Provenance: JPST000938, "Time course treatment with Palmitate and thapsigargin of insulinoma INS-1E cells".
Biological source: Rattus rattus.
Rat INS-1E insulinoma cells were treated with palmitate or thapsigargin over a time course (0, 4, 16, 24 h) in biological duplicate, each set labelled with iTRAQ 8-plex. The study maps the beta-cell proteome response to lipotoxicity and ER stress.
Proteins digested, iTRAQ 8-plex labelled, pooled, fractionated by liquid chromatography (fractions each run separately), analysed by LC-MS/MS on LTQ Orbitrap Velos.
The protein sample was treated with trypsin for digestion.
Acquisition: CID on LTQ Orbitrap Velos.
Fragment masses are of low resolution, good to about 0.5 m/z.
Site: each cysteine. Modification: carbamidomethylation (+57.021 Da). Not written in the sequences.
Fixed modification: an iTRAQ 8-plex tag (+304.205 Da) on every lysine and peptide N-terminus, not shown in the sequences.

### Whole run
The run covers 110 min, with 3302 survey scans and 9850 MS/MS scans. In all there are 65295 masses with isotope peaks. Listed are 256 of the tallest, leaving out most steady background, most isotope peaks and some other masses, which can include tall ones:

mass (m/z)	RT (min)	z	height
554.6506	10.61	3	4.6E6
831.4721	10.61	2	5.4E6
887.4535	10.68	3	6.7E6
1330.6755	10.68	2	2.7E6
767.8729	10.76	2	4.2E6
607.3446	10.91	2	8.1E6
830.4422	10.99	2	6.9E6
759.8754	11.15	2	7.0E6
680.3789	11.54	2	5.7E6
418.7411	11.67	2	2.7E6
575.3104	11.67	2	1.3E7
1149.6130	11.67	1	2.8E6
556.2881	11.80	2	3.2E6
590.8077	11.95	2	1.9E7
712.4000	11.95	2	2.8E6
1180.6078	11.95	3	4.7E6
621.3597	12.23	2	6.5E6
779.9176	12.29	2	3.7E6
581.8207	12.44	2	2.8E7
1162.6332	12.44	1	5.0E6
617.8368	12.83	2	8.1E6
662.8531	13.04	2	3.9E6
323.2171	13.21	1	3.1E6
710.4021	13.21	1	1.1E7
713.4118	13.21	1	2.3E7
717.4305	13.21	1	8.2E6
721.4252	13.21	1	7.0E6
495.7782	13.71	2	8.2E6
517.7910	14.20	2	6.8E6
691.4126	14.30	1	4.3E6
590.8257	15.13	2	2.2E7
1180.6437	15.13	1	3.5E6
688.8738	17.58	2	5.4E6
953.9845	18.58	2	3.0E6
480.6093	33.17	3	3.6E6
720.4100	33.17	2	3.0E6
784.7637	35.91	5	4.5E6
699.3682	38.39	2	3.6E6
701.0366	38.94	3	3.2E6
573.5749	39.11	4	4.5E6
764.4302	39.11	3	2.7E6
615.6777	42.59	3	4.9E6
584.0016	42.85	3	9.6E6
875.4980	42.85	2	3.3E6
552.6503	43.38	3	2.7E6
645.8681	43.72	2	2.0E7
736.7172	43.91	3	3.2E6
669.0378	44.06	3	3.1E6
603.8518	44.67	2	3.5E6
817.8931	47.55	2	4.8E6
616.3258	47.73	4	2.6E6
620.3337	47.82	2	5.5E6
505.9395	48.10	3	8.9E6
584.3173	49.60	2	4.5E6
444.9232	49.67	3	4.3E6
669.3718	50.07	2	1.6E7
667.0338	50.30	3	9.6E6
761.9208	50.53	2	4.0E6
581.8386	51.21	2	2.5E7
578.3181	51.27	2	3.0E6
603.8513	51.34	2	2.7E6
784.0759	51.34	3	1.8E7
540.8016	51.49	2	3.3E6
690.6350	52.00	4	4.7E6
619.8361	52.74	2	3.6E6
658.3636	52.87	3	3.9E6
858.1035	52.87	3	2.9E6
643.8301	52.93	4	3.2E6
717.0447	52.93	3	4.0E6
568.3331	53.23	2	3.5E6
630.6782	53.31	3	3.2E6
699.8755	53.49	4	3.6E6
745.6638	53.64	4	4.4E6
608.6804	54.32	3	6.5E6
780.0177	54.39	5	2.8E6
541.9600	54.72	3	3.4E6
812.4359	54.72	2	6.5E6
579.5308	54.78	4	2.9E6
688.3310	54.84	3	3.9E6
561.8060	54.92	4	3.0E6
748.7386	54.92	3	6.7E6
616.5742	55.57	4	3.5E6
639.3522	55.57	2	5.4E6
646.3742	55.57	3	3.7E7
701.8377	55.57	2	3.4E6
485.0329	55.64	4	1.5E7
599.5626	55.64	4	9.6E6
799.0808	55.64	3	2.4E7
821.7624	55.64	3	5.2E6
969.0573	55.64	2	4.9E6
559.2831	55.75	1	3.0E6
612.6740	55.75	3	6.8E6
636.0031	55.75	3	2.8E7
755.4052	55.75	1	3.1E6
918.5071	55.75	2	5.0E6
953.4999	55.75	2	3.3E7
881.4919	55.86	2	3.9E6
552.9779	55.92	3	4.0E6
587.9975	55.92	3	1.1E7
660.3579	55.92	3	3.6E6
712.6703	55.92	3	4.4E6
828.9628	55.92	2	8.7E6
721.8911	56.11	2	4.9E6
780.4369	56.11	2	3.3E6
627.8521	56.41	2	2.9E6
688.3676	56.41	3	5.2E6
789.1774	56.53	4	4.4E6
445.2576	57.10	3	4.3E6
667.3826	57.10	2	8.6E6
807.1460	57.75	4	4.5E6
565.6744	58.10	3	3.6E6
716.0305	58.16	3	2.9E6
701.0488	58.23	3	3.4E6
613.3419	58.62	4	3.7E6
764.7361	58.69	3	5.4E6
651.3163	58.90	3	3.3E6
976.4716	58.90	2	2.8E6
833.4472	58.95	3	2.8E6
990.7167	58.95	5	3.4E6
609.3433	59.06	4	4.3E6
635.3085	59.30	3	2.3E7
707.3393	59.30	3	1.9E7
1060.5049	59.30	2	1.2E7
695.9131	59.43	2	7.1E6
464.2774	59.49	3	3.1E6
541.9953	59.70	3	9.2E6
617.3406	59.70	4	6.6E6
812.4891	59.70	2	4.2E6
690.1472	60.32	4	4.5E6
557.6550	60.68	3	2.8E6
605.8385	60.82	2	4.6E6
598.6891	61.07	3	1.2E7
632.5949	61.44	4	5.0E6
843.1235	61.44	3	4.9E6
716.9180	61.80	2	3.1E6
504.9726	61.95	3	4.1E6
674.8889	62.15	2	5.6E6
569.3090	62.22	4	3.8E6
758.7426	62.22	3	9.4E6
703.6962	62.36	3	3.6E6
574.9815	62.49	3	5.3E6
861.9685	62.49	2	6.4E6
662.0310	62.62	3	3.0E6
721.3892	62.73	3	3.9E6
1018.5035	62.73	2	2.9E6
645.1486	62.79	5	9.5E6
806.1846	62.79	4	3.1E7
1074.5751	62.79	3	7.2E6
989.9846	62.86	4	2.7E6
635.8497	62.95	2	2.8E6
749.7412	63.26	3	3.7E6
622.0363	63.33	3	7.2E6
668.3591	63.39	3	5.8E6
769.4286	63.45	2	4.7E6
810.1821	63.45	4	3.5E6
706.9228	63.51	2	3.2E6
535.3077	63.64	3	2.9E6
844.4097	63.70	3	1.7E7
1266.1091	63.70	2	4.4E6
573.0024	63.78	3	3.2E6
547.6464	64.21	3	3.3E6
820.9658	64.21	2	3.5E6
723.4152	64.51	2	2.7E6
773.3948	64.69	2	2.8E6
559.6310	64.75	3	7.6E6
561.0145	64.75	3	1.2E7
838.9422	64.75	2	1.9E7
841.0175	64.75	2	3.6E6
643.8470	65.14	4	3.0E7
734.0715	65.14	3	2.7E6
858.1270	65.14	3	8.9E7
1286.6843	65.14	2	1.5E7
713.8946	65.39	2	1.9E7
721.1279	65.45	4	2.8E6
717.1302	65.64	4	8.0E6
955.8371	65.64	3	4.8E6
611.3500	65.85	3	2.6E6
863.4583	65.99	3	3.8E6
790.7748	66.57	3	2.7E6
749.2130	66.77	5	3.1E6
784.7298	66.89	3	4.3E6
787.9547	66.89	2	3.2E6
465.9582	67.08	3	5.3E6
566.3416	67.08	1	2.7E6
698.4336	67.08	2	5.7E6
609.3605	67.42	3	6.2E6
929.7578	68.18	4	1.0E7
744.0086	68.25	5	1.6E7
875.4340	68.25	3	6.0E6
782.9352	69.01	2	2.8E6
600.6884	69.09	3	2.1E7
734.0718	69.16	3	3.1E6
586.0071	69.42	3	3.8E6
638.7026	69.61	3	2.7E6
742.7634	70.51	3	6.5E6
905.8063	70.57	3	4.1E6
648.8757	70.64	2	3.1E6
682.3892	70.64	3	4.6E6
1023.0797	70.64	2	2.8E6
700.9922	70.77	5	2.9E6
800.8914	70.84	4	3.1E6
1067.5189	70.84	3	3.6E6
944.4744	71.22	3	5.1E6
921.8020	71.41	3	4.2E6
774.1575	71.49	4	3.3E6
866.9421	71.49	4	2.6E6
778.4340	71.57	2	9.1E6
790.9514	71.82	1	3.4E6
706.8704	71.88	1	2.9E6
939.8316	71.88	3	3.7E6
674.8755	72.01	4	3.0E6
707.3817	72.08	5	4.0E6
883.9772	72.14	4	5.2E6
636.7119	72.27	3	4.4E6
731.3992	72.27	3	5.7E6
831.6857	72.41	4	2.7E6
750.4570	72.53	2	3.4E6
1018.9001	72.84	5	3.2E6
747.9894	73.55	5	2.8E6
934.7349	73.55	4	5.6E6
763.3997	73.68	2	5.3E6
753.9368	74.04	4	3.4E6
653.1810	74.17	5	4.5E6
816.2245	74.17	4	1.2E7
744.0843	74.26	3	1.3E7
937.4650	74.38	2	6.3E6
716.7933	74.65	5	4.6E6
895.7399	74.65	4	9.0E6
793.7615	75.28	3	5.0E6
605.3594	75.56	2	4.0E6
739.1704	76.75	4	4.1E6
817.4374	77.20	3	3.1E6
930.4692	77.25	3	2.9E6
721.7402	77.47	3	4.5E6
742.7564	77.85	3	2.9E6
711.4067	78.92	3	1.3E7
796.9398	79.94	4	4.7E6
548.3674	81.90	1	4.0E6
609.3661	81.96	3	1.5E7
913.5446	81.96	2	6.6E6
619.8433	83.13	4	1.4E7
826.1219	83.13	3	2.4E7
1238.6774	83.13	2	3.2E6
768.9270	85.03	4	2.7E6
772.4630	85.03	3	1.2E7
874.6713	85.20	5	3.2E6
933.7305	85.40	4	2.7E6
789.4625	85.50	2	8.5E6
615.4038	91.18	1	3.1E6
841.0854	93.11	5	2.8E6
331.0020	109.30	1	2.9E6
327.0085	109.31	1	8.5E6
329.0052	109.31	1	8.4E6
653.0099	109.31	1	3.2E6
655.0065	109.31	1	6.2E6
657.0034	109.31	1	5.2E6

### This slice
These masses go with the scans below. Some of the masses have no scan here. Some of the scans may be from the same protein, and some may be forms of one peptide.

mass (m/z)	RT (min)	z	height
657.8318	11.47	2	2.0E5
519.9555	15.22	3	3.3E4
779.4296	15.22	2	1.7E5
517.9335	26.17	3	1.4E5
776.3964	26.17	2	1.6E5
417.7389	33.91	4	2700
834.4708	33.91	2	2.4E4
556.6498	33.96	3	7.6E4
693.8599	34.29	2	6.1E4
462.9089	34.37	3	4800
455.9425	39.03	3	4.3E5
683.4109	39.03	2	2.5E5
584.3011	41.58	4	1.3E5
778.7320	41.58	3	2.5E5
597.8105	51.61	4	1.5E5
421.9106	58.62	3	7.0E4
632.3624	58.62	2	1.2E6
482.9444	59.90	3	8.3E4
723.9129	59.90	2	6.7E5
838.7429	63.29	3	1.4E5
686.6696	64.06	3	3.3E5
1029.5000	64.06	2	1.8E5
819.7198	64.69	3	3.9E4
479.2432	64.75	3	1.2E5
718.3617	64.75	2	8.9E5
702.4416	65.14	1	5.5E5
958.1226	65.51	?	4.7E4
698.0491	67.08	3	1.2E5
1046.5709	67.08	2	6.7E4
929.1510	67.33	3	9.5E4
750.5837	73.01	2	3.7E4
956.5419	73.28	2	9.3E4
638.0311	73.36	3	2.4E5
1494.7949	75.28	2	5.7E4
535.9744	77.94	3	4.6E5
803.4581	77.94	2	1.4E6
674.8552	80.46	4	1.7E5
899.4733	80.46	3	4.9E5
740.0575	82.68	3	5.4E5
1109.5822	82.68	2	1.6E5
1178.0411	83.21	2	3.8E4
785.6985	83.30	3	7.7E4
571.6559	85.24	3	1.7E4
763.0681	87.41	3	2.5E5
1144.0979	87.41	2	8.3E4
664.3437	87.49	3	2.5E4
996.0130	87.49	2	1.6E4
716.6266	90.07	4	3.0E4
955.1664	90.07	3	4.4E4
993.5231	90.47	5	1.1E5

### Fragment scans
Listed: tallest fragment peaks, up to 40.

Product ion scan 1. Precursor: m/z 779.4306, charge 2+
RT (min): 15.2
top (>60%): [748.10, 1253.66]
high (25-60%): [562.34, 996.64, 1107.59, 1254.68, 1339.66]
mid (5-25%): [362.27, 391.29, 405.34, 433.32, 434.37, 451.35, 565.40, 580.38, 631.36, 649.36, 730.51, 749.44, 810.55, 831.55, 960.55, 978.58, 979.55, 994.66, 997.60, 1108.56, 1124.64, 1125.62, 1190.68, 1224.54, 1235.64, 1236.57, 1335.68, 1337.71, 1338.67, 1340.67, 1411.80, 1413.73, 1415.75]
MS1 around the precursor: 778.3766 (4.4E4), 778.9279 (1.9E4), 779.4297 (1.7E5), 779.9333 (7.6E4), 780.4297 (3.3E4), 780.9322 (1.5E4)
Likeliest peptide: GAESVTEEK
Confidence: very strong
Source protein: Signal transducer and activator of transcription 5B (Stat5b, P52632, Rattus norvegicus) (or a close relative)
Peak identities: b3 (562.34); b8 (1107.59); y6 (996.64); y4 (810.55); y1 (451.35); b7 (978.58); y7 (1125.62); b2 (433.32); b5-H2O (730.51); b4 (649.36); y2 (580.38); b6-H2O (831.55); b1 (362.27); b4-H2O (631.36); a2 (405.34); b7-H2O (960.55); y6 isotope (997.60)

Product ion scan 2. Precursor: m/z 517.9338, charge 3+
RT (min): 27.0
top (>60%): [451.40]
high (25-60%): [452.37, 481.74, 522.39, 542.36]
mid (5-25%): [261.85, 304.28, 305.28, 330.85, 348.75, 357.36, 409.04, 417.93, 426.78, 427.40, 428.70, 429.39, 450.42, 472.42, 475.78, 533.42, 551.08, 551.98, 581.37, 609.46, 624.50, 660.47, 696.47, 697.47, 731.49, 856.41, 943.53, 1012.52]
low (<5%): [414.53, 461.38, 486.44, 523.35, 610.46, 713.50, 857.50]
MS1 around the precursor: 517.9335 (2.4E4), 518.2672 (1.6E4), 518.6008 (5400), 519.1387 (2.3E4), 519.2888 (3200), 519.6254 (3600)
Likeliest peptide: FEDCSSAK
Confidence: very strong
Source protein: RNA helicase (Dhx15, D3ZD97, Rattus norvegicus)
Peak identities: y1 (451.40); y2 (522.39); y4 or b3 (696.47); y3 (609.46); b4 or y5 (856.41); b2 (581.37); b4++ or y5++ (428.70); y3++ (305.28); b6-H2O (1012.52); y2++ (261.85); b5++ (472.42); b5 (943.53); y6++ (486.44); y3 isotope (610.46); y2 isotope (523.35)

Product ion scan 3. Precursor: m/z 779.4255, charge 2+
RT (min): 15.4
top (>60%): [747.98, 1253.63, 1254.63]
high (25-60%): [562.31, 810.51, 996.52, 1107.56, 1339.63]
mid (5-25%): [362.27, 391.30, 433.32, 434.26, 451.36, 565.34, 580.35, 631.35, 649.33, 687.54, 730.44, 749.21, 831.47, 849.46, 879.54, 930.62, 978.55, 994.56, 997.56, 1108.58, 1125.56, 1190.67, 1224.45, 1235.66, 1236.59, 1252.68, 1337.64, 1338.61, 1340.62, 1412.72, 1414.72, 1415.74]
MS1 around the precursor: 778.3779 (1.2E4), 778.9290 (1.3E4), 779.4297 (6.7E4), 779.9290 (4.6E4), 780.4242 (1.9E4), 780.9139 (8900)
The same precursor as scan 1 and at about the same time. The peaks in common include scan 1's b4, b7, b8, y1, y2, y4, y6 and y7.
Likeliest peptide: GAESVTEEK
Confidence: strong
Source protein: Signal transducer and activator of transcription 5B (Stat5b, P52632, Rattus norvegicus) (or a close relative)
Peak identities: b3 (562.31); y6 (996.52); b8 (1107.56); y4 (810.51); b7 (978.55); y1 (451.36); b5-H2O (730.44); y7 (1125.56); y2 (580.35); b4 (649.33); b2 (433.32); b1 (362.27); b6 (849.46); b4-H2O (631.35); y6 isotope (997.56); b6-H2O (831.47)

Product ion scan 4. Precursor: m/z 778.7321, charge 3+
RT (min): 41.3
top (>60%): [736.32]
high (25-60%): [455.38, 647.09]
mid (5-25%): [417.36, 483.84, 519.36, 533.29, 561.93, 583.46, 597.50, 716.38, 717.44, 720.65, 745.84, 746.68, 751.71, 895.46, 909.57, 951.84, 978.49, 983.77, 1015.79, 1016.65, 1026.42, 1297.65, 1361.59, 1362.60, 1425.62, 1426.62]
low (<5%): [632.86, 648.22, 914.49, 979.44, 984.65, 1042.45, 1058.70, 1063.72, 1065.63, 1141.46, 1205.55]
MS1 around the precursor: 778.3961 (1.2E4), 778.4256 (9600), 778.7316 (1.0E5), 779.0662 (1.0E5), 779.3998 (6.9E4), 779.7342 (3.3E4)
Likeliest peptide: GKDGVGAVM[Oxidation]DSM[Oxidation]ELER
Confidence: very strong
Source protein: Elongation factor G, mitochondrial (Gfm1, Q07803, Rattus norvegicus)
Peak identities: b3++ (455.38); b8++ (647.09); b7++ (597.50); b5++ (533.29); b14++ (1015.79); b6++ (561.93); y13 (1425.62); y7 (895.46); y13 isotope (1426.62); b3 (909.57); b4++ (483.84); b9++ (720.65); y3 (417.36); y9 (1141.46); y8 (1042.45); b5 (1065.63)

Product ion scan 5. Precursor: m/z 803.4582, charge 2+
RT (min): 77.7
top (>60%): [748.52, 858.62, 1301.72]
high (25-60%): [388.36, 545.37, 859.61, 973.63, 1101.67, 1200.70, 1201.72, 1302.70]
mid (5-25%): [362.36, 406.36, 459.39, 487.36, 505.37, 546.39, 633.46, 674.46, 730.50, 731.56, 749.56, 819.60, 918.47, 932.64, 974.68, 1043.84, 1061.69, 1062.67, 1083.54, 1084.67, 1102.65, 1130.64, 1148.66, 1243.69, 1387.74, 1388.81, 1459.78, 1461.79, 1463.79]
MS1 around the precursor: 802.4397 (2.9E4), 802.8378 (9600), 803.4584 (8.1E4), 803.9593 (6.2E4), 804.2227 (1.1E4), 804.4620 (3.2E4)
Likeliest peptide: TVQDALESLVAR
Confidence: very strong
Source protein: Ubiquitin carboxyl-terminal hydrolase 10 (Usp10, Q3KR59, Rattus norvegicus)
Peak identities: y8 (858.62); b4 (748.52); y10 (1101.67); y11 (1200.70); y5 (545.37); y8 isotope (859.61); y9 (973.63); y11 isotope (1201.72); y10 isotope (1102.65); b7 (1061.69); b5 (819.60); y10-NH3 (1084.67); b3 (633.46); y9 isotope (974.68); b2 (505.37); y6 (674.46); b4-H2O (730.50); b1 (406.36); b4 isotope (749.56); b2-H2O (487.36); b6 (932.64); y5 isotope (546.39); b7 isotope (1062.67); b7-H2O (1043.84); b8-H2O (1130.64); b9-H2O (1243.69); b8 (1148.66)

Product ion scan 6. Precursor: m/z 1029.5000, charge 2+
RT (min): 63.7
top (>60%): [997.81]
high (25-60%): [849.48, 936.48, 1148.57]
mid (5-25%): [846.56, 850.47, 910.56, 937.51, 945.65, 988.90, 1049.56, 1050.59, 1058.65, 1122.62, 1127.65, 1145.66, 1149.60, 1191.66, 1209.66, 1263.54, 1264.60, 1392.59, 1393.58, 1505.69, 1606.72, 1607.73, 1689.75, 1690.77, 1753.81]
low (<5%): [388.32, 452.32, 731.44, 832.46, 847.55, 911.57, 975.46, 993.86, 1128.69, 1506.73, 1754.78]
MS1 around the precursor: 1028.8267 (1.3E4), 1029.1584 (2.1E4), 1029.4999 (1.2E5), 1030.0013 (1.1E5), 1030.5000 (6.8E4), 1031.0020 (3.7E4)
Likeliest peptide: M[Oxidation]TIEDVLSPGTCVCR
Confidence: very strong
Source protein: G-patch domain and KOW motifs-containing protein (Gpkow, G3V8Z3, Rattus norvegicus)
Peak identities: y7 (849.48); y10 (1148.57); y8 (936.48); b5 (910.56); y9 (1049.56); y12 (1392.59); y14 (1606.72); y7 isotope (850.47); y10 isotope (1149.60); y8 isotope (937.51); y11 (1263.54); b7 (1122.62); y14 isotope (1607.73); b8-H2O (1191.66); y12 isotope (1393.58); y11 isotope (1264.60); y13 (1505.69); b8 (1209.66); y9 isotope (1050.59); b5 isotope (911.57); b1 (452.32); y13 isotope (1506.73); y7-NH3 (832.46)

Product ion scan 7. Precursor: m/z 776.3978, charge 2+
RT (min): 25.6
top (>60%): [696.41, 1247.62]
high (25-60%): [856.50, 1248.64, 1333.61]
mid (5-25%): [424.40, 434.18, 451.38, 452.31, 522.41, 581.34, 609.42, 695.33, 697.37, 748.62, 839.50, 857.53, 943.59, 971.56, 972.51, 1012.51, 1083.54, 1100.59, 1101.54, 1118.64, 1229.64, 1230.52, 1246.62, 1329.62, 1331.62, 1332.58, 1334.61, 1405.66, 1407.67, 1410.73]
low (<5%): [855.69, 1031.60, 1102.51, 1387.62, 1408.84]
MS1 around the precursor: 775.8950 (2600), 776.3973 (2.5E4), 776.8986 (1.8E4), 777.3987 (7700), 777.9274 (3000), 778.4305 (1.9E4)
Same neutral mass as scan 2, in a different charge state. Recurring here: scan 2's b2, b5, y1, y2 and y3.
Likeliest peptide: FEDCSSAK
Confidence: very strong
Source protein: RNA helicase (Dhx15, D3ZD97, Rattus norvegicus)
Peak identities: b3 or y4 (696.41); y5 (856.50); b1 (452.31); y6 (971.56); b7 (1101.54); y7 (1100.59); b2 (581.34); y5 isotope (857.53); y1 (451.38); b5 (943.59); y6 isotope (972.51); b7-H2O or y7-NH3 (1083.54); b6-H2O (1012.51); y5-NH3 (839.50); a1 (424.40); y3 (609.42); y2 (522.41); b7 isotope (1102.51)

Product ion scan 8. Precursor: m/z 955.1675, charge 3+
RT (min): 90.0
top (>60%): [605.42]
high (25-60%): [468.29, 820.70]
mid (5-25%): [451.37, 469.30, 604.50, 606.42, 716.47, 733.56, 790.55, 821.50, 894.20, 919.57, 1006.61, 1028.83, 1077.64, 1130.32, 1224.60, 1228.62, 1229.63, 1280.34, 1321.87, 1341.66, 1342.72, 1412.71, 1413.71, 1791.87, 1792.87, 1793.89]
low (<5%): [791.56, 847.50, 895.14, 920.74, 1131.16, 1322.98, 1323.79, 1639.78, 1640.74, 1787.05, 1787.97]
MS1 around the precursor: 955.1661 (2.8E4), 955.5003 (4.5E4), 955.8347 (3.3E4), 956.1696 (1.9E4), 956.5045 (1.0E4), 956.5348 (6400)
Likeliest peptide: YPDFGCALLANLFASEGQPGK
Confidence: very strong
Source protein: Ester hydrolase C11orf54 homolog (Q5U2Q3, Rattus norvegicus)
Peak identities: y3 (605.42); b12++ (820.70); b1 (468.29); y5 (790.55); y3 isotope (606.42); b13++ (894.20); b18++ (1130.32); y7 (1006.61); b10 (1412.71); b9 (1341.66); y8 (1077.64); y1 (451.37); y6 (919.57); b8 (1228.62); y4 (733.56); b8 isotope (1229.63); y4-NH3 (716.47); b9 isotope (1342.72); y9 (1224.60); b10 isotope (1413.71); b1 isotope (469.30); b13 (1787.05); b12 (1639.78); y5 isotope (791.56); b13 isotope (1787.97); b9-H2O (1323.79); y6 isotope (920.74); b12 isotope (1640.74)

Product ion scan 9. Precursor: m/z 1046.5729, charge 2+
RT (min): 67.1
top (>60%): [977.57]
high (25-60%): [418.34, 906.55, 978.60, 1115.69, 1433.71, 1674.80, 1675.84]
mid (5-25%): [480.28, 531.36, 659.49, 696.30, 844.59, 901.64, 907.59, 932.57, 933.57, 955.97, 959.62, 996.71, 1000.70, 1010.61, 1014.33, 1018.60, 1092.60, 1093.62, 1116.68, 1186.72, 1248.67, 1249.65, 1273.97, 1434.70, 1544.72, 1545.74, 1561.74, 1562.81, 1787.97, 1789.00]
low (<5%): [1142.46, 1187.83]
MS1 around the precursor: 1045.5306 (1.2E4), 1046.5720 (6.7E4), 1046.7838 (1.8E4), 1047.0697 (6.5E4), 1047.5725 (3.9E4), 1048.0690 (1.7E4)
Likeliest peptide: IIQGQGVDAPLSETGFR
Confidence: very strong
Source protein: Fructose-2,6-bisphosphatase TIGAR (Tigar, A0A0G2K8S8, Rattus norvegicus)
Peak identities: y9 (977.57); b8 (1115.69); y16 (1674.80); y9 isotope (978.60); y16 isotope (1675.84); y14 (1433.71); y8 (906.55); b1 (418.34); y12 (1248.67); y10 (1092.60); b8 isotope (1116.68); y15-NH3 (1544.72); b3 (659.49); b2 (531.36); b5 (844.59); y14 isotope (1434.70); b9 (1186.72); b7 (1000.70); y15 (1561.74); y15 isotope (1562.81); y8 isotope (907.59); y12 isotope (1249.65); y15-NH3 isotope (1545.74); b6 (901.64); y10 isotope (1093.62); y4 (480.28); y9-H2O (959.62); y6 (696.30); b9 isotope (1187.83)

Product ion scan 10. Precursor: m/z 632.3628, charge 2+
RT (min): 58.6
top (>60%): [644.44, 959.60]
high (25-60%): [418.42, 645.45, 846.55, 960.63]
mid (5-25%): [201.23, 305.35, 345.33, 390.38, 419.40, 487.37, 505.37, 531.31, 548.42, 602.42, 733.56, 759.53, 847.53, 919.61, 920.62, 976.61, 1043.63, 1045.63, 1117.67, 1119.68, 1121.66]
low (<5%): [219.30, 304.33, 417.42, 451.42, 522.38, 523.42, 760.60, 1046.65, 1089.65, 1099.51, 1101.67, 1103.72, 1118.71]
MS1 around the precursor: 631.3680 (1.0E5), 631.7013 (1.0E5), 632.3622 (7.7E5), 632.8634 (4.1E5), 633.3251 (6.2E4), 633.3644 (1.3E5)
Likeliest peptide: LSDIGEGIR
Confidence: very strong
Source protein: Dihydrolipoamide acetyltransferase component of pyruvate dehydrogenase complex (Dbt, F7EMY8, Rattus norvegicus)
Peak identities: y6 (644.44); y8 (846.55); b1 (418.42); y6 isotope (645.45); y3 (345.33); y8 isotope (847.53); b6 (919.61); y7 (759.53); y5 (531.31); b7 (976.61); b3-H2O (602.42); a1 (390.38); b2 (505.37); b4 (733.56); b2-H2O (487.37); b6 isotope (920.62); b1 isotope (419.40); y7 isotope (760.60); b8 (1089.65)

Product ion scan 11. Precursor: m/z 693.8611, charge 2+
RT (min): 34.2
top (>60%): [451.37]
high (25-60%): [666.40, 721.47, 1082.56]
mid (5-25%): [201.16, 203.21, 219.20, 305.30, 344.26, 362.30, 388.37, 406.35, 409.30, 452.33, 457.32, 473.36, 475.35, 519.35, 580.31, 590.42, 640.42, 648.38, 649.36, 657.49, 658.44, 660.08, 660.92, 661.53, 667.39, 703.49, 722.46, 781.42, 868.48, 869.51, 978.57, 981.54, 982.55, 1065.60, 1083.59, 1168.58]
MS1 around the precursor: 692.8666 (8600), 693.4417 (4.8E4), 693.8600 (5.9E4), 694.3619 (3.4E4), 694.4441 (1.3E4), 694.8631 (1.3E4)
Likeliest peptide: TISDQESFR
Confidence: very strong
Source protein: Unconventional myosin-X (Myo10, D3ZJP6, Rattus norvegicus)
Peak identities: y5 (666.40); b4 (721.47); y7 (868.48); y8 (981.54); y5 isotope (667.39); y3 (409.30); y5-NH3 (649.36); b4-H2O (703.49); b1 (406.35); y7 isotope (869.51); y8 isotope (982.55); b6 (978.57); y5-H2O (648.38); y6 (781.42); b4 isotope (722.46); b2 (519.35); y2-NH3 (305.30); b7 (1065.60)

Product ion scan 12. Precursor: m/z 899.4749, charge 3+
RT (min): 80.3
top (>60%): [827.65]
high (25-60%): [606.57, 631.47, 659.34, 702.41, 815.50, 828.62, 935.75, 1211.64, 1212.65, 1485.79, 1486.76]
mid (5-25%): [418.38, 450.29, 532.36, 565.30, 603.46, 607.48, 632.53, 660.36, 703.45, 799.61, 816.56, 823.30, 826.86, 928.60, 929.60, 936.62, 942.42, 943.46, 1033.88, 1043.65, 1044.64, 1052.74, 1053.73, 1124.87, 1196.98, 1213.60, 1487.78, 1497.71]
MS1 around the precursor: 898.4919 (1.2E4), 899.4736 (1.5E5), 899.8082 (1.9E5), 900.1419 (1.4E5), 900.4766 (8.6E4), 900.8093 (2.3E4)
Likeliest peptide: INVPVPQFGGGDPADIIHDFQR
Confidence: very strong
Source protein: Integral membrane protein 2C (Itm2c, Q5PQL7, Rattus norvegicus)
Peak identities: b14++ or b5 (827.65); y10 (1211.64); y10++ (606.57); y5 (702.41); b3 (631.47); y17++ (935.75); y6 (815.50); y10 isotope (1212.65); b12 (1485.79); b12 isotope (1486.76); y3 (450.29); y4 (565.30); b2 (532.36); y7 (928.60); y5 isotope (703.45); y19++ (1033.88); y6 isotope (816.56); b7 (1052.74); b1 (418.38); b3 isotope (632.53); a5 (799.61); y14 (1497.71); y8 (1043.65); y15++ (823.30); b7 isotope (1053.73); y7 isotope (929.60); a3 (603.46); y8 isotope (1044.64)

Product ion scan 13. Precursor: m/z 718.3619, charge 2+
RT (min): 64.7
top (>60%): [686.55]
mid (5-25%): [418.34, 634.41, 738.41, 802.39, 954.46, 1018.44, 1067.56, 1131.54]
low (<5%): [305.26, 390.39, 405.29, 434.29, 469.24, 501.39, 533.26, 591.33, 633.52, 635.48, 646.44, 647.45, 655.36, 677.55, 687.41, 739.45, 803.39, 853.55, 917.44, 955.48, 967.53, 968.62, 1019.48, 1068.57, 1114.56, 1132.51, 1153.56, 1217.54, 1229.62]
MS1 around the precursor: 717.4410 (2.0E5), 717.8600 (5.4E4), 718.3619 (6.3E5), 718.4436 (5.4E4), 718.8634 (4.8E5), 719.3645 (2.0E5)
Likeliest peptide: ITDFGEFM[Oxidation]R
Confidence: very strong
Source protein: Integrator complex subunit 13 (Ints13, A0A8I5ZWB2, Rattus norvegicus)
Peak identities: b3 (634.41); y6 (802.39); b1 (418.34); y8 (1018.44); b6 (967.53); y8 isotope (1019.48); b3 isotope (635.48); y6 isotope (803.39); b6 isotope (968.62); b7 (1114.56); y3 (469.24); b2-H2O (501.39)

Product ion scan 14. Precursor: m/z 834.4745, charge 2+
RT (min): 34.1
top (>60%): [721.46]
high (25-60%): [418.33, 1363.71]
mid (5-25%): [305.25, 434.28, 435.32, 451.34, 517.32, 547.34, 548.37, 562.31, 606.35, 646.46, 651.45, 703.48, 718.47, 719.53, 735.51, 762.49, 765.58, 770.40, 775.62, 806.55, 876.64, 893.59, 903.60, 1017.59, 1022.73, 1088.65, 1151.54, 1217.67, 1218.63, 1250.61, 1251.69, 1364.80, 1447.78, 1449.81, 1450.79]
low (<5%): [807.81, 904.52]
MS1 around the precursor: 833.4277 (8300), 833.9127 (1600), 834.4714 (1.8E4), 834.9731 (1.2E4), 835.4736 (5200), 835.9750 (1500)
Likeliest peptide: LVEEQNAEK
Confidence: very strong
Source protein: DnaJ heat shock protein family (Hsp40) member C21 (Dnajc21, A0A0G2QC19, Rattus norvegicus)
Peak identities: b1 (418.33); y8 (1250.61); y1-NH3 (434.28); b8 (1217.67); b4 (775.62); y6 (1022.73); b3 (646.46); y1 (451.34); b2 (517.32); y7 (1151.54); y8 isotope (1251.69); b6 (1017.59); b5 (903.60); y3 (651.45); y4 (765.58); y5 (893.59); b7 (1088.65); y5-NH3 (876.64); b8 isotope (1218.63); y2-H2O (562.31); b5 isotope (904.52)

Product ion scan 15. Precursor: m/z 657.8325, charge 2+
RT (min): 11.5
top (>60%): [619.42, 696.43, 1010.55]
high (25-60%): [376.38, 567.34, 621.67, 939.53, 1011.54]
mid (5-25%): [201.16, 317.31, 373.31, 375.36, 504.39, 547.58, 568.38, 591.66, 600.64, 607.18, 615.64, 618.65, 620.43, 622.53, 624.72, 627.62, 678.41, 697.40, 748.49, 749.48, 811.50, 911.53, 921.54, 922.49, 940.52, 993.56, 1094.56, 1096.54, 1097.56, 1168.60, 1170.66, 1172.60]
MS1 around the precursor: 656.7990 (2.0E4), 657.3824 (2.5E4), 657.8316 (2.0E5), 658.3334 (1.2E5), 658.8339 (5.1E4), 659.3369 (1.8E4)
Likeliest peptide: AQDEYTQR
Confidence: very strong
Source protein: Synaptic vesicle glycoprotein 2C (Sv2c, Q9Z2I6, Rattus norvegicus)
Peak identities: y5 (696.43); b3 (619.42); y4 (567.34); b1 (376.38); y7 (939.53); b4 (748.49); y6 (811.50); y5 isotope (697.40); b2 (504.39); b3 isotope (620.43); b5 (911.53); y7 isotope (940.52); y7-H2O (921.54); y5-H2O (678.41); y4 isotope (568.38); b4 isotope (749.48)

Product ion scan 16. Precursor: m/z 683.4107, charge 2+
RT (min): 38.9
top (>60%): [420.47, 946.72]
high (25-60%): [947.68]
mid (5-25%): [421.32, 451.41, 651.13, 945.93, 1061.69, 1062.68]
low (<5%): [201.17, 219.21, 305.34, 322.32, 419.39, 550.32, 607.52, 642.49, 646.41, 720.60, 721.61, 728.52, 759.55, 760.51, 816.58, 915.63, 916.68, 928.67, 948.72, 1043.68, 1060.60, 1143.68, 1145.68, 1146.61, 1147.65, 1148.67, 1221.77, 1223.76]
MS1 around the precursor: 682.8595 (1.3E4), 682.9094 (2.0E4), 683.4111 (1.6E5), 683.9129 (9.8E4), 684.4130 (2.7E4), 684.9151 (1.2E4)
Likeliest peptide: DPELGVK
Confidence: strong
Source protein: Elongation factor Tu, mitochondrial (Tufm, P85834, Rattus norvegicus)
Peak identities: b1 (420.47); y6 (946.72); y6 isotope (947.68); b1 isotope (421.32); y1 (451.41); y4 (720.60); y3 (607.52); b6 (915.63); b3 (646.41); b4 (759.55); b5 (816.58); y4 isotope (721.61); b6 isotope (916.68); y6-H2O (928.67); b4 isotope (760.51)

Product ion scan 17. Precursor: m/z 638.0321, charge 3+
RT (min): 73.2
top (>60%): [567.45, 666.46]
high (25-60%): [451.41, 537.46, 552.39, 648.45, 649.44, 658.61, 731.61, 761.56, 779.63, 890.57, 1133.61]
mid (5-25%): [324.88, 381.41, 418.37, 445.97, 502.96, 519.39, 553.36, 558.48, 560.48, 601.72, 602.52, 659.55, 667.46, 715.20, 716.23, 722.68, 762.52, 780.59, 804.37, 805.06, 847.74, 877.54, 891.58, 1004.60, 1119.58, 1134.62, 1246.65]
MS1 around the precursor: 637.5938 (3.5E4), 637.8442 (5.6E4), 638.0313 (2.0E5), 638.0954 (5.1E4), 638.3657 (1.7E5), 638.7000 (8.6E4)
Likeliest peptide: LTELENELNTK
Confidence: very strong
Source protein: Afadin (Afdn, O35889, Rattus norvegicus)
Peak identities: b7++ (567.45); y3 (666.46); b3 (648.45); b10++ (731.61); b7 (1133.61); y1 (451.41); y2 (552.39); b3 isotope (649.44); b5 (890.57); b4 (761.56); y4 (779.63); b1 (418.37); b7 isotope (1134.62); y3 isotope (667.46); b3++ or y3-H2O++ (324.88); b5 isotope (891.58); b6++ or y6-H2O++ (502.96); b4++ or y4-H2O++ (381.41); b6 (1004.60); b8 (1246.65); y4 isotope (780.59); b7-H2O++ (558.48); b2 (519.39); y2 isotope (553.36); b10-H2O++ (722.68)

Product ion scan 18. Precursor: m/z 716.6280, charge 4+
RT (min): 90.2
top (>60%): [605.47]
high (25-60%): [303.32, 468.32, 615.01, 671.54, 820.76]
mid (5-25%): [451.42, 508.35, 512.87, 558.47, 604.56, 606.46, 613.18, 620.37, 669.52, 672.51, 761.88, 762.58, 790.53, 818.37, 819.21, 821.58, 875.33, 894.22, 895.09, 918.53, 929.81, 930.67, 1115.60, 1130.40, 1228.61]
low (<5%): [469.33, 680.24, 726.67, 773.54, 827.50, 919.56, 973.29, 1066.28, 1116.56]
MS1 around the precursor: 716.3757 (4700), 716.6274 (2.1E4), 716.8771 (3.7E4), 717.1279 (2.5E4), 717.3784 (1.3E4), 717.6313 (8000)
Same neutral mass as scan 8, in a different charge state and at about the same time. The peaks in common include that scan's b1, b8, b12++, b13++, b18++, y1, y3 and y5.
Likeliest peptide: YPDFGCALLANLFASEGQPGK
Confidence: very strong
Source protein: Ester hydrolase C11orf54 homolog (Q5U2Q3, Rattus norvegicus)
Peak identities: y3 (605.47); b12++ (820.76); b8++ (615.01); b9++ (671.54); y3++ (303.32); b1 (468.32); y3 isotope (606.46); y9++ (613.18); b7++ (558.47); y12++ (761.88); b14++ (929.81); b13++ (894.22); y1 (451.42); b7 (1115.60); y2 (508.35); b18++ (1130.40); y5 (790.53); y13++ (818.37); b8 (1228.61); y14++ (875.33); y10++ (669.52); b1 isotope (469.33); b17++ (1066.28); b7 isotope (1116.56); b4 (827.50); y5-NH3 (773.54); y11++ (726.67); b15++ (973.29)

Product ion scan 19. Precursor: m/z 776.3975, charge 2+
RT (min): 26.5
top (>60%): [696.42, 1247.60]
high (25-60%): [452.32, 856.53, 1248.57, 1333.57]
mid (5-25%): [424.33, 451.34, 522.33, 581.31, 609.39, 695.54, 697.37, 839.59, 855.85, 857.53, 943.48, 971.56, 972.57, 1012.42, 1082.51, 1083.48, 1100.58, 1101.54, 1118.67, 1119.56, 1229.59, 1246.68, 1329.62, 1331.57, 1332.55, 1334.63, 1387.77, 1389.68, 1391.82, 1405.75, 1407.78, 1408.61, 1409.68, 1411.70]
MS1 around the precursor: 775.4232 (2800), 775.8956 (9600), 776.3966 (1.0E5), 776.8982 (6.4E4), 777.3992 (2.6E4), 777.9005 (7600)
The same precursor as scan 7. Recurring here: that scan's b5, b7, y1, y2, y3, y5, y6 and y7.
Likeliest peptide: FEDCSSAK
Confidence: very strong
Source protein: RNA helicase (Dhx15, D3ZD97, Rattus norvegicus)
Peak identities: b3 or y4 (696.42); y5 (856.53); b1 (452.32); y7 (1100.58); y6 (971.56); b2 (581.31); b7 (1101.54); y1 (451.34); y5 isotope (857.53); b7-H2O (1083.48); a1 (424.33); b6-H2O (1012.42); y7-H2O (1082.51); y3 (609.39); y6 isotope (972.57); b5 (943.48); y2 (522.33)

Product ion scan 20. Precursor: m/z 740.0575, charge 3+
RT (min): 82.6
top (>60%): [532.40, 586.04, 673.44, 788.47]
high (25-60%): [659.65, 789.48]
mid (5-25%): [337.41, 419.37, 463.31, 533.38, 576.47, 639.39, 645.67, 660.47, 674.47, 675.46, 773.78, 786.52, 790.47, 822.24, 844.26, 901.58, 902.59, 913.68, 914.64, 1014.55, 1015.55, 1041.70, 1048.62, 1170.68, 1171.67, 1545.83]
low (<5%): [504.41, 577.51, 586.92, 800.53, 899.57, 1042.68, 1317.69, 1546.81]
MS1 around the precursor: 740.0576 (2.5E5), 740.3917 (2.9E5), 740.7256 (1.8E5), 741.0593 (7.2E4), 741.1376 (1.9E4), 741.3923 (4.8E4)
Likeliest peptide: NIPNGLQEFLDPLCQR
Confidence: very strong
Source protein: Afadin (Afdn, O35889, Rattus norvegicus)
Peak identities: y6 (788.47); y5 (673.44); b8++ (586.04); b2 (532.40); b9++ (659.65); y6 isotope (789.48); y7 (901.58); y5 isotope (674.47); b6 (913.68); b8 (1170.68); y7 isotope (902.59); b2 isotope (533.38); y3 (463.31); b1 (419.37); y5++ (337.41); y14++ (844.26); b11++ (773.78); b7 (1041.70); b8 isotope (1171.67); y13-H2O++ (786.52); b6 isotope (914.64); b11 (1545.83); b12++ (822.24); y8 (1048.62); y4 (576.47); a2 (504.41); b11 isotope (1546.81); b7 isotope (1042.68); b5 (800.53); b9 (1317.69)

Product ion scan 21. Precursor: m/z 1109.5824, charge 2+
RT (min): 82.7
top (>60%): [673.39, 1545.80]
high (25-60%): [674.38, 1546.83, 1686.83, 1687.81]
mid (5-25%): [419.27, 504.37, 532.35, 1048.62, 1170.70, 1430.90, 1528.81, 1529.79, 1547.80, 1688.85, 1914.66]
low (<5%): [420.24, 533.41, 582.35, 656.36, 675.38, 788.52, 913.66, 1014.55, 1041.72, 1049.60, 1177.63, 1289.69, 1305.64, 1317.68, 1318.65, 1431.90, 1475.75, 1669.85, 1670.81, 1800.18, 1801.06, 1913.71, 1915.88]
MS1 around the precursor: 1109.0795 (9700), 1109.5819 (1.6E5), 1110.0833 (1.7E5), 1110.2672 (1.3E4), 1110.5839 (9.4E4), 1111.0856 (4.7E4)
The same neutral mass as scan 20, in a different charge state and at about the same time. Recurring here: scan 20's b6, b7, b8, b9, b11, y5, y6 and y8.
Likeliest peptide: NIPNGLQEFLDPLCQR
Confidence: very strong
Source protein: Afadin (Afdn, O35889, Rattus norvegicus)
Peak identities: y5 (673.39); b11 (1545.80); b11 isotope (1546.83); y14 isotope (1687.81); y14 (1686.83); y5 isotope (674.38); b2 (532.35); b1 (419.27); a2 (504.37); b11-NH3 (1528.81); b8 (1170.70); y8 (1048.62); b11-NH3 isotope (1529.79); b10 (1430.90); y5-NH3 (656.36); y6 (788.52); b2 isotope (533.41); y14-NH3 (1669.85); y14-NH3 isotope (1670.81); y8 isotope (1049.60); y12 (1475.75); b7 (1041.72); b6 (913.66); y10 (1305.64); b10 isotope (1431.90); b9 (1317.68); y9 (1177.63); b9 isotope (1318.65); b1 isotope (420.24); a9 (1289.69)

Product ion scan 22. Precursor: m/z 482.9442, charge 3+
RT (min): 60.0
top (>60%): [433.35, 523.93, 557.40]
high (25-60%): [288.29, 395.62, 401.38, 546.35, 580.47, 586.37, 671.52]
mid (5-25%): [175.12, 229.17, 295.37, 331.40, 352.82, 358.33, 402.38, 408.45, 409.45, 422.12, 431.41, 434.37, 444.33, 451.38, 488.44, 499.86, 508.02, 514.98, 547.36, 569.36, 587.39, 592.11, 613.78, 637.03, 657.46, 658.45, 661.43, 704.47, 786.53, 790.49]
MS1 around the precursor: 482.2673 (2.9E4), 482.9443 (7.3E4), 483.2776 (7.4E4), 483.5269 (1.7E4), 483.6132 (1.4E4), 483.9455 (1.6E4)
Likeliest peptide: QLDEANALLR
Confidence: very strong
Source protein: Rho-associated protein kinase 2 (Rock2, Q62868, Rattus norvegicus)
Peak identities: b7++ (523.93); b1 (433.35); y5 (586.37); y3 (401.38); y2 (288.29); b2 (546.35); b8++ (580.47); b5++ (431.41); y5 isotope (587.39); y6 (657.46); b4 (790.49); b3 (661.43); y9++ (508.02); b9++ (637.03); y7 (786.53); y8++ (451.38); y3 isotope (402.38); b7-H2O++ (514.98); b1 isotope (434.37); y1 (175.12); y6 isotope (658.45); b6++ (488.44); y5-NH3 (569.36); b2 isotope (547.36)

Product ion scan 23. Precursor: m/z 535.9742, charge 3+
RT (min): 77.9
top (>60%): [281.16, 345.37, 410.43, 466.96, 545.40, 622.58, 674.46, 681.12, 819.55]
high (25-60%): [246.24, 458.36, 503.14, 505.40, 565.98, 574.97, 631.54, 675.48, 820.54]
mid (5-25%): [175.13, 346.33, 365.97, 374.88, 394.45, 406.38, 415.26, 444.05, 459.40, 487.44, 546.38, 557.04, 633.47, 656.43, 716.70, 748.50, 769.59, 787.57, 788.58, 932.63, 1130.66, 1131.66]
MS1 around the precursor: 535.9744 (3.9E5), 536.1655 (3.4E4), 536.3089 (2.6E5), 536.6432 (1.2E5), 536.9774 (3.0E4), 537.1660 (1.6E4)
The same neutral mass as scan 5, in a different charge state and at about the same time. Shared peaks include scan 5's b1, b2, b3, b4, b5, b6, y5 and y6.
Likeliest peptide: TVQDALESLVAR
Confidence: very strong
Source protein: Ubiquitin carboxyl-terminal hydrolase 10 (Usp10, Q3KR59, Rattus norvegicus)
Peak identities: b9-H2O++ (622.58); y6 (674.46); y3 (345.37); b5 (819.55); b10++ (681.12); y5 (545.40); b5++ (410.43); b6++ (466.96); b8-H2O++ (565.98); y4 (458.36); b9++ (631.54); b8++ (574.97); y2 (246.24); b2 (505.40); b5 isotope (820.54); y6 isotope (675.48); b4 (748.50); b11++ (716.70); y7 (787.57); y6-H2O (656.43); y5 isotope (546.38); b6 (932.63); b4++ (374.88); b8-H2O (1130.66); b3 (633.47); b1 (406.38); y1 (175.13); y4 isotope (459.40); y7++ (394.45); y7 isotope (788.58)

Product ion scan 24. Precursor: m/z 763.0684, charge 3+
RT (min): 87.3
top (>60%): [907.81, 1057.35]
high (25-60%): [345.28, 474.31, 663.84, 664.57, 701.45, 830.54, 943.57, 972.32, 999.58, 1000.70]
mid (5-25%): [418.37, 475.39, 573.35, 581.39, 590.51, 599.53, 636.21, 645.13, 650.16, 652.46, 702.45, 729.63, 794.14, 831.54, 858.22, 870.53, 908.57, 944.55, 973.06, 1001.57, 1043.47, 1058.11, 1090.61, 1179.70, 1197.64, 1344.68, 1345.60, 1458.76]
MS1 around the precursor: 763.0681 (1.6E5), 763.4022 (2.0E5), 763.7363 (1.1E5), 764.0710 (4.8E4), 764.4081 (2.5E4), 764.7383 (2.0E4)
Likeliest peptide: LYAW[Dioxidation]EPTFLEQVEGIR
Confidence: strong
Source protein: ATP-binding cassette sub-family C member 3 (Abcc3, O88563, Rattus norvegicus)
Peak identities: b15++ (1057.35); b12++ (907.81); b13++ (972.32); b14++ (1000.70); y7 (830.54); b5 (999.58); y3 (345.28); y4 (474.31); b8-H2O++ (663.84); y8 (943.57); y6 (701.45); y7 isotope (831.54); y5 (573.35); b11++ (858.22); y8 isotope (944.55); y11++ (645.13); b9++ (729.63); b1 (418.37); b10++ (794.14); b7-H2O (1179.70); b2 (581.39); b8 (1344.68); b7++ (599.53); b3 (652.46); y9 (1090.61); b7 (1197.64); b8 isotope (1345.60); y6 isotope (702.45); b4 (870.53); y4 isotope (475.39)

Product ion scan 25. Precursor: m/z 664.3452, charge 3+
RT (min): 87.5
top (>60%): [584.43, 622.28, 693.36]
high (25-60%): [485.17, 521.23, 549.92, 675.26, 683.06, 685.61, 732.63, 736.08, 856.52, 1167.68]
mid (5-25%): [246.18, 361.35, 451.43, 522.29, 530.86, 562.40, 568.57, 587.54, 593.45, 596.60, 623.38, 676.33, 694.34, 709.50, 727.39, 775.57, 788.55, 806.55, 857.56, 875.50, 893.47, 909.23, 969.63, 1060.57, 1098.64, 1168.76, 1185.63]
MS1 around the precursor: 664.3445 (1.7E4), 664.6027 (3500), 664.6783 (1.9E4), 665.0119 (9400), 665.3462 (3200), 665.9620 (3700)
Likeliest peptide: SVAFFLESIATCDAR
Confidence: very strong
Source protein: DNA-dependent protein kinase catalytic subunit (Prkdc, D3ZTN0, Rattus norvegicus)
Peak identities: y6 (693.36); b8-H2O++ (584.43); y5 (622.28); y4 (521.23); b8-H2O (1167.68); b10++ (685.61); b11++ (736.08); b5 (856.52); b7++ (549.92); b4 (709.50); y6 isotope (694.34); b8-H2O isotope (1168.76); b14++ (909.23); b8++ (593.45); y8-H2O (875.50); b6 (969.63); y5 isotope (623.38); y7 (806.55); y8 (893.47); y3 (361.35); y2 (246.18); y4 isotope (522.29); b7 (1098.64); b8 (1185.63); b3 (562.40); y10++ (568.57); b5 isotope (857.56)

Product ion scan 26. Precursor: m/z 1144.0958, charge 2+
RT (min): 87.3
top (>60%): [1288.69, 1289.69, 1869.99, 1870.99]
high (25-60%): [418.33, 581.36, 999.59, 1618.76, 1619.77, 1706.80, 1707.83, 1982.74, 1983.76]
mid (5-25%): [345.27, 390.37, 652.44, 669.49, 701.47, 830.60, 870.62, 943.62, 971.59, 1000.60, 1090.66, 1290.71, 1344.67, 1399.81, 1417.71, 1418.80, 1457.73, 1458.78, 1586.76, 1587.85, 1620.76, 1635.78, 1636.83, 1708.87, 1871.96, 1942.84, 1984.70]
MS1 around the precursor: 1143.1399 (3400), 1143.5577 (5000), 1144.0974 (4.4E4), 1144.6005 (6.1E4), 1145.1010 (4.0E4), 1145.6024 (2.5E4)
Same neutral mass as scan 24, at another charge and at about the same time. The peaks in common include that scan's b4, b5, b8, y3, y6, y7, y8 and y9.
Likeliest peptide: LYAW[Dioxidation]EPTFLEQVEGIR
Confidence: strong
Source protein: ATP-binding cassette sub-family C member 3 (Abcc3, O88563, Rattus norvegicus)
Peak identities: y11 (1288.69); y11 isotope (1289.69); y15 isotope (1870.99); y15 (1869.99); b5 (999.59); y14 (1706.80); y14 isotope (1707.83); b1 (418.33); b2 (581.36); y12 (1417.71); b5 isotope (1000.60); b4 (870.62); y13 (1635.78); a5 (971.59); y8 (943.62); y13 isotope (1636.83); b3 (652.44); y12 isotope (1418.80); y6 (701.47); y9 (1090.66); y7 (830.60); b10 (1586.76); b9 (1457.73); b10 isotope (1587.85); y3 (345.27); y12-H2O (1399.81); a1 (390.37); b9 isotope (1458.78); b8 (1344.67)

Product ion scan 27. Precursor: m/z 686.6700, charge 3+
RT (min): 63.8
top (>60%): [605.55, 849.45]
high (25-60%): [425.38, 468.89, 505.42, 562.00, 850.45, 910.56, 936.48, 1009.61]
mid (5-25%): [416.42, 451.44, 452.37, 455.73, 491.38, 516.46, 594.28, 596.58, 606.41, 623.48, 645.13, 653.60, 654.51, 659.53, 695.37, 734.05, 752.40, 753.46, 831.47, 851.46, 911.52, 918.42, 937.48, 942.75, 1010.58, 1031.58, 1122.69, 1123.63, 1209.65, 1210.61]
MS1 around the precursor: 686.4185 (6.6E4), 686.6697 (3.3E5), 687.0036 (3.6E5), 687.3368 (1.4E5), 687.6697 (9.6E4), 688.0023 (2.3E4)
The same neutral mass as scan 6, at another charge and at about the same time. The peaks in common include that scan's b1, b5, b7, b8, y7 and y8.
Likeliest peptide: M[Oxidation]TIEDVLSPGTCVCR
Confidence: very strong
Source protein: G-patch domain and KOW motifs-containing protein (Gpkow, G3V8Z3, Rattus norvegicus)
Peak identities: y7 (849.45); b8++ (605.55); b6++ (505.42); b7++ (562.00); y7++ (425.38); y7 isotope (850.45); y8 (936.48); b6 (1009.61); b5 (910.56); y8++ (468.89); b8 (1209.65); y6 (752.40); y8 isotope (937.48); b6 isotope (1010.58); b7 (1122.69); b8-H2O++ (596.58); b1 (452.37); y7-H2O (831.47); y4 (594.28); b8 isotope (1210.61); b9-H2O++ (645.13); y5 (695.37); b7 isotope (1123.63); y7-H2O++ or y3-H2O (416.42); b5 isotope (911.52); y11-H2O++ (623.48); b14++ (942.75); b5++ (455.73); y9-H2O (1031.58); y9-H2O++ (516.46); y8-H2O (918.42)

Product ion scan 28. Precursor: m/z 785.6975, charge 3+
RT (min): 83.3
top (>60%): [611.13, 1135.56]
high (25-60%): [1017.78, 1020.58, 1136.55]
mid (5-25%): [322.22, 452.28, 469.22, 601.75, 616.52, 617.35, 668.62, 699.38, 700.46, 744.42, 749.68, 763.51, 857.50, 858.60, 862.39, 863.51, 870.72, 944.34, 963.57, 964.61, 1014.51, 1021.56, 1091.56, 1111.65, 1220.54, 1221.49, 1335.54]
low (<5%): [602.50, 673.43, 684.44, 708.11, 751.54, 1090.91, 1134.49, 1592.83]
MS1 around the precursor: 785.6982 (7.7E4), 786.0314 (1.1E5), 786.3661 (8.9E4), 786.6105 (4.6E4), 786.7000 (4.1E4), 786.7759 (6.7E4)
Likeliest peptide: M[Oxidation]YELYDPCTVM[Oxidation]FFFR
Confidence: very strong
Source protein: N-terminal amino-acid N(alpha)-acetyltransferase NatA (Txnl4a, A0ABK0LCJ6, Rattus norvegicus)
Peak identities: y9++ (611.13); b6 (1135.56); b13++ (1017.78); b6 isotope (1136.55); b5 (1020.58); b4 (857.50); y10++ (668.62); y4 (616.52); y11++ (749.68); b5 isotope (1021.56); y9 (1220.54); b11++ or y13++ (870.72); y2 (322.22); y6 (862.39); y3 (469.22); b3 (744.42); y5 (763.51); b1 (452.28); b4 isotope (858.60); y7 (963.57); y4 isotope (617.35); y9-H2O++ (601.75); y7 isotope (964.61); y6 isotope (863.51); y10 (1335.54); b10 (1592.83); b14++ (1090.91)

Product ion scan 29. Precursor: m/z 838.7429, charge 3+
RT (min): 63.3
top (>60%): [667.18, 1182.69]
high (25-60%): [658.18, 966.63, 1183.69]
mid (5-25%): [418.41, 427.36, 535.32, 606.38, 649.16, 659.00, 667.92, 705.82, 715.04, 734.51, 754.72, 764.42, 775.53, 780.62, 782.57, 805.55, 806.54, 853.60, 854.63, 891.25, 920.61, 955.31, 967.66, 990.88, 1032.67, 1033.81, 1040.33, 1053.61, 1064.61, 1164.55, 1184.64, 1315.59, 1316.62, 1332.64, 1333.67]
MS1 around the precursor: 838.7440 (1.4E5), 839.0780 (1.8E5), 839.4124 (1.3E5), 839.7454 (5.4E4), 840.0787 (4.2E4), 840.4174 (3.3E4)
Likeliest peptide: IGCFALSEPGNGSDAGAASTTAR
Confidence: very strong
Source protein: Short-chain specific acyl-CoA dehydrogenase, mitochondrial (Acads, P15651, Rattus norvegicus)
Peak identities: y15++ (667.18); b8 (1182.69); b8 isotope (1183.69); b6 (966.63); y15 (1332.64); b5 (853.60); b18++ (990.88); y8 (734.51); y5 (535.32); b6 isotope (967.66); y15 isotope (1333.67); y6 (606.38); b5 isotope (854.63); b17++ (955.31); b7 (1053.61); y9 (805.55); b4-H2O (764.42); b4 (782.57); b12++ (754.72); y10 (920.61); y12 (1064.61); b15++ (891.25); b1 (418.41)

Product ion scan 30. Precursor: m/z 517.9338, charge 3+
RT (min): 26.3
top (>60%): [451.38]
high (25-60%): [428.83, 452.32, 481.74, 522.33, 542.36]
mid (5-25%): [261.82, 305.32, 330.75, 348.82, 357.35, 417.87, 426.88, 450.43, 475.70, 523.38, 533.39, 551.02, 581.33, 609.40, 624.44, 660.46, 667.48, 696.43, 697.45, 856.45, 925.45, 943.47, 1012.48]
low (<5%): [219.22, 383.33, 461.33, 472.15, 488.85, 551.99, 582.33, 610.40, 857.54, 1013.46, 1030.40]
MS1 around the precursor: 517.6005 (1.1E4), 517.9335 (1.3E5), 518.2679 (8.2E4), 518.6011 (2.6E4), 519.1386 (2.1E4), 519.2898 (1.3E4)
The same precursor as scan 2. Shared peaks include that scan's b2, b5, b5++, y1, y2, y2++, y3 and y3++.
Likeliest peptide: FEDCSSAK
Confidence: very strong
Source protein: RNA helicase (Dhx15, D3ZD97, Rattus norvegicus)
Peak identities: y1 (451.38); y2 (522.33); b4++ or y5++ (428.83); y4 or b3 (696.43); y3 (609.40); y5 or b4 (856.45); b2 (581.33); y3++ (305.32); y4++ (348.82); b6-H2O (1012.48); b5 (943.47); y2 isotope (523.38); y2++ (261.82); y7++ (551.02); b5-H2O (925.45); b5++ (472.15); b6 (1030.40); b6-H2O isotope (1013.46); y3 isotope (610.40); b2 isotope (582.33)

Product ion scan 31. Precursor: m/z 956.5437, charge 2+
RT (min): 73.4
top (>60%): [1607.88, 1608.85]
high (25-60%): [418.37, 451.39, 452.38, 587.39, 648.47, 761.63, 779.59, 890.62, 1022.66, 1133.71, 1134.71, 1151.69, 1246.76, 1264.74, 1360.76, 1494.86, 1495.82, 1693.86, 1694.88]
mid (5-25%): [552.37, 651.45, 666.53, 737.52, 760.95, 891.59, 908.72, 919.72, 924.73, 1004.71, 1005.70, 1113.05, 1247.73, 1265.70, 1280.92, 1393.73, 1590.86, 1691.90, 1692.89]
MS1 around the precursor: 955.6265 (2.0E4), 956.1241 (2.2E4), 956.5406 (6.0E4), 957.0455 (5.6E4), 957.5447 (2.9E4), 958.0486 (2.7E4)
The same neutral mass as scan 17, at another charge and at about the same time. Shared peaks include scan 17's b5, b6, b7, b8, y1, y2, y3 and y4.
Likeliest peptide: LTELENELNTK
Confidence: very strong
Source protein: Afadin (Afdn, O35889, Rattus norvegicus)
Peak identities: y1 (451.39); y10 (1494.86); b5 (890.62); b7 (1133.71); b3 (648.47); b4 (761.63); b1 (418.37); y6 (1022.66); b8 (1246.76); y4 (779.59); b7 isotope (1134.71); y8 (1264.74); b9 (1360.76); y10 isotope (1495.82); y7 (1151.69); y3 (666.53); y5 (908.72); b6 (1004.71); y2 (552.37); y9 (1393.73); y8 isotope (1265.70)

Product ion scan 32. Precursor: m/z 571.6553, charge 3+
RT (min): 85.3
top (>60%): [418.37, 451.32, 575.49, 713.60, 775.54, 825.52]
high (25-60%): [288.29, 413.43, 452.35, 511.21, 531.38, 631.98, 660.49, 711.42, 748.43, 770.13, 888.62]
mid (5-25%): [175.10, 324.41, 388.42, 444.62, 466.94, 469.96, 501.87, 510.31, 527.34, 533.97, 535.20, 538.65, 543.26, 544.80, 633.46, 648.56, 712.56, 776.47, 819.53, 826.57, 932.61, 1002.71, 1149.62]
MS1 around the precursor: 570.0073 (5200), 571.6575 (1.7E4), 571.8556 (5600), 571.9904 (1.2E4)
Likeliest peptide: ILEDLNM[Oxidation]LYIR
Confidence: very strong
Source protein: Rhotekin (Rtkn, Q6V7V2, Rattus norvegicus)
Peak identities: y3 (451.32); b9++ (713.60); b7++ (575.49); b4 (775.54); y6 (825.52); b1 (418.37); b8++ (631.98); b2 (531.38); b10++ (770.13); y2 (288.29); y3 isotope (452.35); y5 (711.42); b3 (660.49); y6++ (413.43); b5 (888.62); y6 isotope (826.57); y1 (175.10); y8++ (527.34); b4 isotope (776.47); y7++ (469.96); b7 (1149.62); b4++ (388.42); b6 (1002.71); y5 isotope (712.56); y10++ (648.56); b6++ (501.87)

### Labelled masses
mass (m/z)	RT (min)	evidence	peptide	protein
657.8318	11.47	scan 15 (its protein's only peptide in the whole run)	AQDEYTQR	Sv2c (rests on one peptide)
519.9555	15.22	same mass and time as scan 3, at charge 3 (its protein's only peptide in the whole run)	GAESVTEEK	Stat5b (or a close relative) (rests on one peptide)
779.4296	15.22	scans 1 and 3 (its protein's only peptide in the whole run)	GAESVTEEK	Stat5b (or a close relative) (rests on one peptide)
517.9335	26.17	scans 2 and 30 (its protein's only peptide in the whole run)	FEDCSSAK	Dhx15 (rests on one peptide)
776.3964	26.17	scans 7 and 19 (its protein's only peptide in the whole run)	FEDCSSAK	Dhx15 (rests on one peptide)
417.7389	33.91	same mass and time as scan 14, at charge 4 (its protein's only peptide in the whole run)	LVEEQNAEK	Dnajc21 (rests on one peptide)
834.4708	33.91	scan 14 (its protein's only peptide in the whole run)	LVEEQNAEK	Dnajc21 (rests on one peptide)
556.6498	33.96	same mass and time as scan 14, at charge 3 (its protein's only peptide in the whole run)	LVEEQNAEK	Dnajc21 (rests on one peptide)
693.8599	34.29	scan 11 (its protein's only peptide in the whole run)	TISDQESFR	Myo10 (rests on one peptide)
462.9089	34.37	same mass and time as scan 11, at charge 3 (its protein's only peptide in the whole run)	TISDQESFR	Myo10 (rests on one peptide)
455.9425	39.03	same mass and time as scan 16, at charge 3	DPELGVK	Tufm
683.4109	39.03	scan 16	DPELGVK	Tufm
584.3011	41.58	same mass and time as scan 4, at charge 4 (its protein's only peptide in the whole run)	GKDGVGAVM[Oxidation]DSM[Oxidation]ELER	Gfm1 (rests on one peptide)
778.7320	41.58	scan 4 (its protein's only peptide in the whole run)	GKDGVGAVM[Oxidation]DSM[Oxidation]ELER	Gfm1 (rests on one peptide)
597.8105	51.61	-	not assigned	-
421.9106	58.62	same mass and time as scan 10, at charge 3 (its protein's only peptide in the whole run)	LSDIGEGIR	Dbt (rests on one peptide)
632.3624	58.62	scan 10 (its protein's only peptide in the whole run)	LSDIGEGIR	Dbt (rests on one peptide)
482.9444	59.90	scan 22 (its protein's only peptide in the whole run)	QLDEANALLR	Rock2 (rests on one peptide)
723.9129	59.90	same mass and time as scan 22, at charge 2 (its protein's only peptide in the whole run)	QLDEANALLR	Rock2 (rests on one peptide)
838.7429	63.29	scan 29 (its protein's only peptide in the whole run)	IGCFALSEPGNGSDAGAASTTAR	Acads (rests on one peptide)
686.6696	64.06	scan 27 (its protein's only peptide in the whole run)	M[Oxidation]TIEDVLSPGTCVCR	Gpkow (rests on one peptide)
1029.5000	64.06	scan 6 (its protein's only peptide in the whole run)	M[Oxidation]TIEDVLSPGTCVCR	Gpkow (rests on one peptide)
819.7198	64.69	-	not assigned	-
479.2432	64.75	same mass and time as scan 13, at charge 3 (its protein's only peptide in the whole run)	ITDFGEFM[Oxidation]R	Ints13 (rests on one peptide)
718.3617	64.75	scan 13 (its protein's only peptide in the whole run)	ITDFGEFM[Oxidation]R	Ints13 (rests on one peptide)
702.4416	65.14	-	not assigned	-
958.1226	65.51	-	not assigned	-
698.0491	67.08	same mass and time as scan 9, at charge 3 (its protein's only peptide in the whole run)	IIQGQGVDAPLSETGFR	Tigar (rests on one peptide)
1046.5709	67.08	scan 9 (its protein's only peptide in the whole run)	IIQGQGVDAPLSETGFR	Tigar (rests on one peptide)
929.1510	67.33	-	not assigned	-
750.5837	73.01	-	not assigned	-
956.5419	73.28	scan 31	LTELENELNTK	Afdn
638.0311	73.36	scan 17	LTELENELNTK	Afdn
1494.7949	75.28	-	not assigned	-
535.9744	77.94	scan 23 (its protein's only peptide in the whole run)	TVQDALESLVAR	Usp10 (rests on one peptide)
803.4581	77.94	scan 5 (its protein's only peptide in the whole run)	TVQDALESLVAR	Usp10 (rests on one peptide)
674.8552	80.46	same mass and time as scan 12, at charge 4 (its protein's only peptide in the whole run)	INVPVPQFGGGDPADIIHDFQR	Itm2c (rests on one peptide)
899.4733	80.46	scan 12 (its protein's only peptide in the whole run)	INVPVPQFGGGDPADIIHDFQR	Itm2c (rests on one peptide)
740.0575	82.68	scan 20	NIPNGLQEFLDPLCQR	Afdn
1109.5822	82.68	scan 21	NIPNGLQEFLDPLCQR	Afdn
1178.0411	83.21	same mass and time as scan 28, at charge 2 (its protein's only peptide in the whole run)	M[Oxidation]YELYDPCTVM[Oxidation]FFFR	Txnl4a (rests on one peptide)
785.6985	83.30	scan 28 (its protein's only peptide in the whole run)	M[Oxidation]YELYDPCTVM[Oxidation]FFFR	Txnl4a (rests on one peptide)
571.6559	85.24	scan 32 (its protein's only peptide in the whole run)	ILEDLNM[Oxidation]LYIR	Rtkn (rests on one peptide)
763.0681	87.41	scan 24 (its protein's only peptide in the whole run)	LYAW[Dioxidation]EPTFLEQVEGIR	Abcc3 (rests on one peptide)
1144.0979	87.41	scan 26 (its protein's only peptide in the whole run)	LYAW[Dioxidation]EPTFLEQVEGIR	Abcc3 (rests on one peptide)
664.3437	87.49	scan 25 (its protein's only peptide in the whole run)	SVAFFLESIATCDAR	Prkdc (rests on one peptide)
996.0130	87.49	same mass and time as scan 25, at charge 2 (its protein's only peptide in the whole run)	SVAFFLESIATCDAR	Prkdc (rests on one peptide)
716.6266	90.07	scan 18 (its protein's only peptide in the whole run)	YPDFGCALLANLFASEGQPGK	Ester hydrolase C11orf54 homolog (Q5U2Q3) (rests on one peptide)
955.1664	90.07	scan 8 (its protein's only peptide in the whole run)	YPDFGCALLANLFASEGQPGK	Ester hydrolase C11orf54 homolog (Q5U2Q3) (rests on one peptide)
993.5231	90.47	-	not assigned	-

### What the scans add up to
- Scans 17, 20, 21 and 31: 2 peptides of Afadin (Afdn, O35889, Rattus norvegicus). These scans cover residues 954-969 and 1819-1829 of its 1829 residues.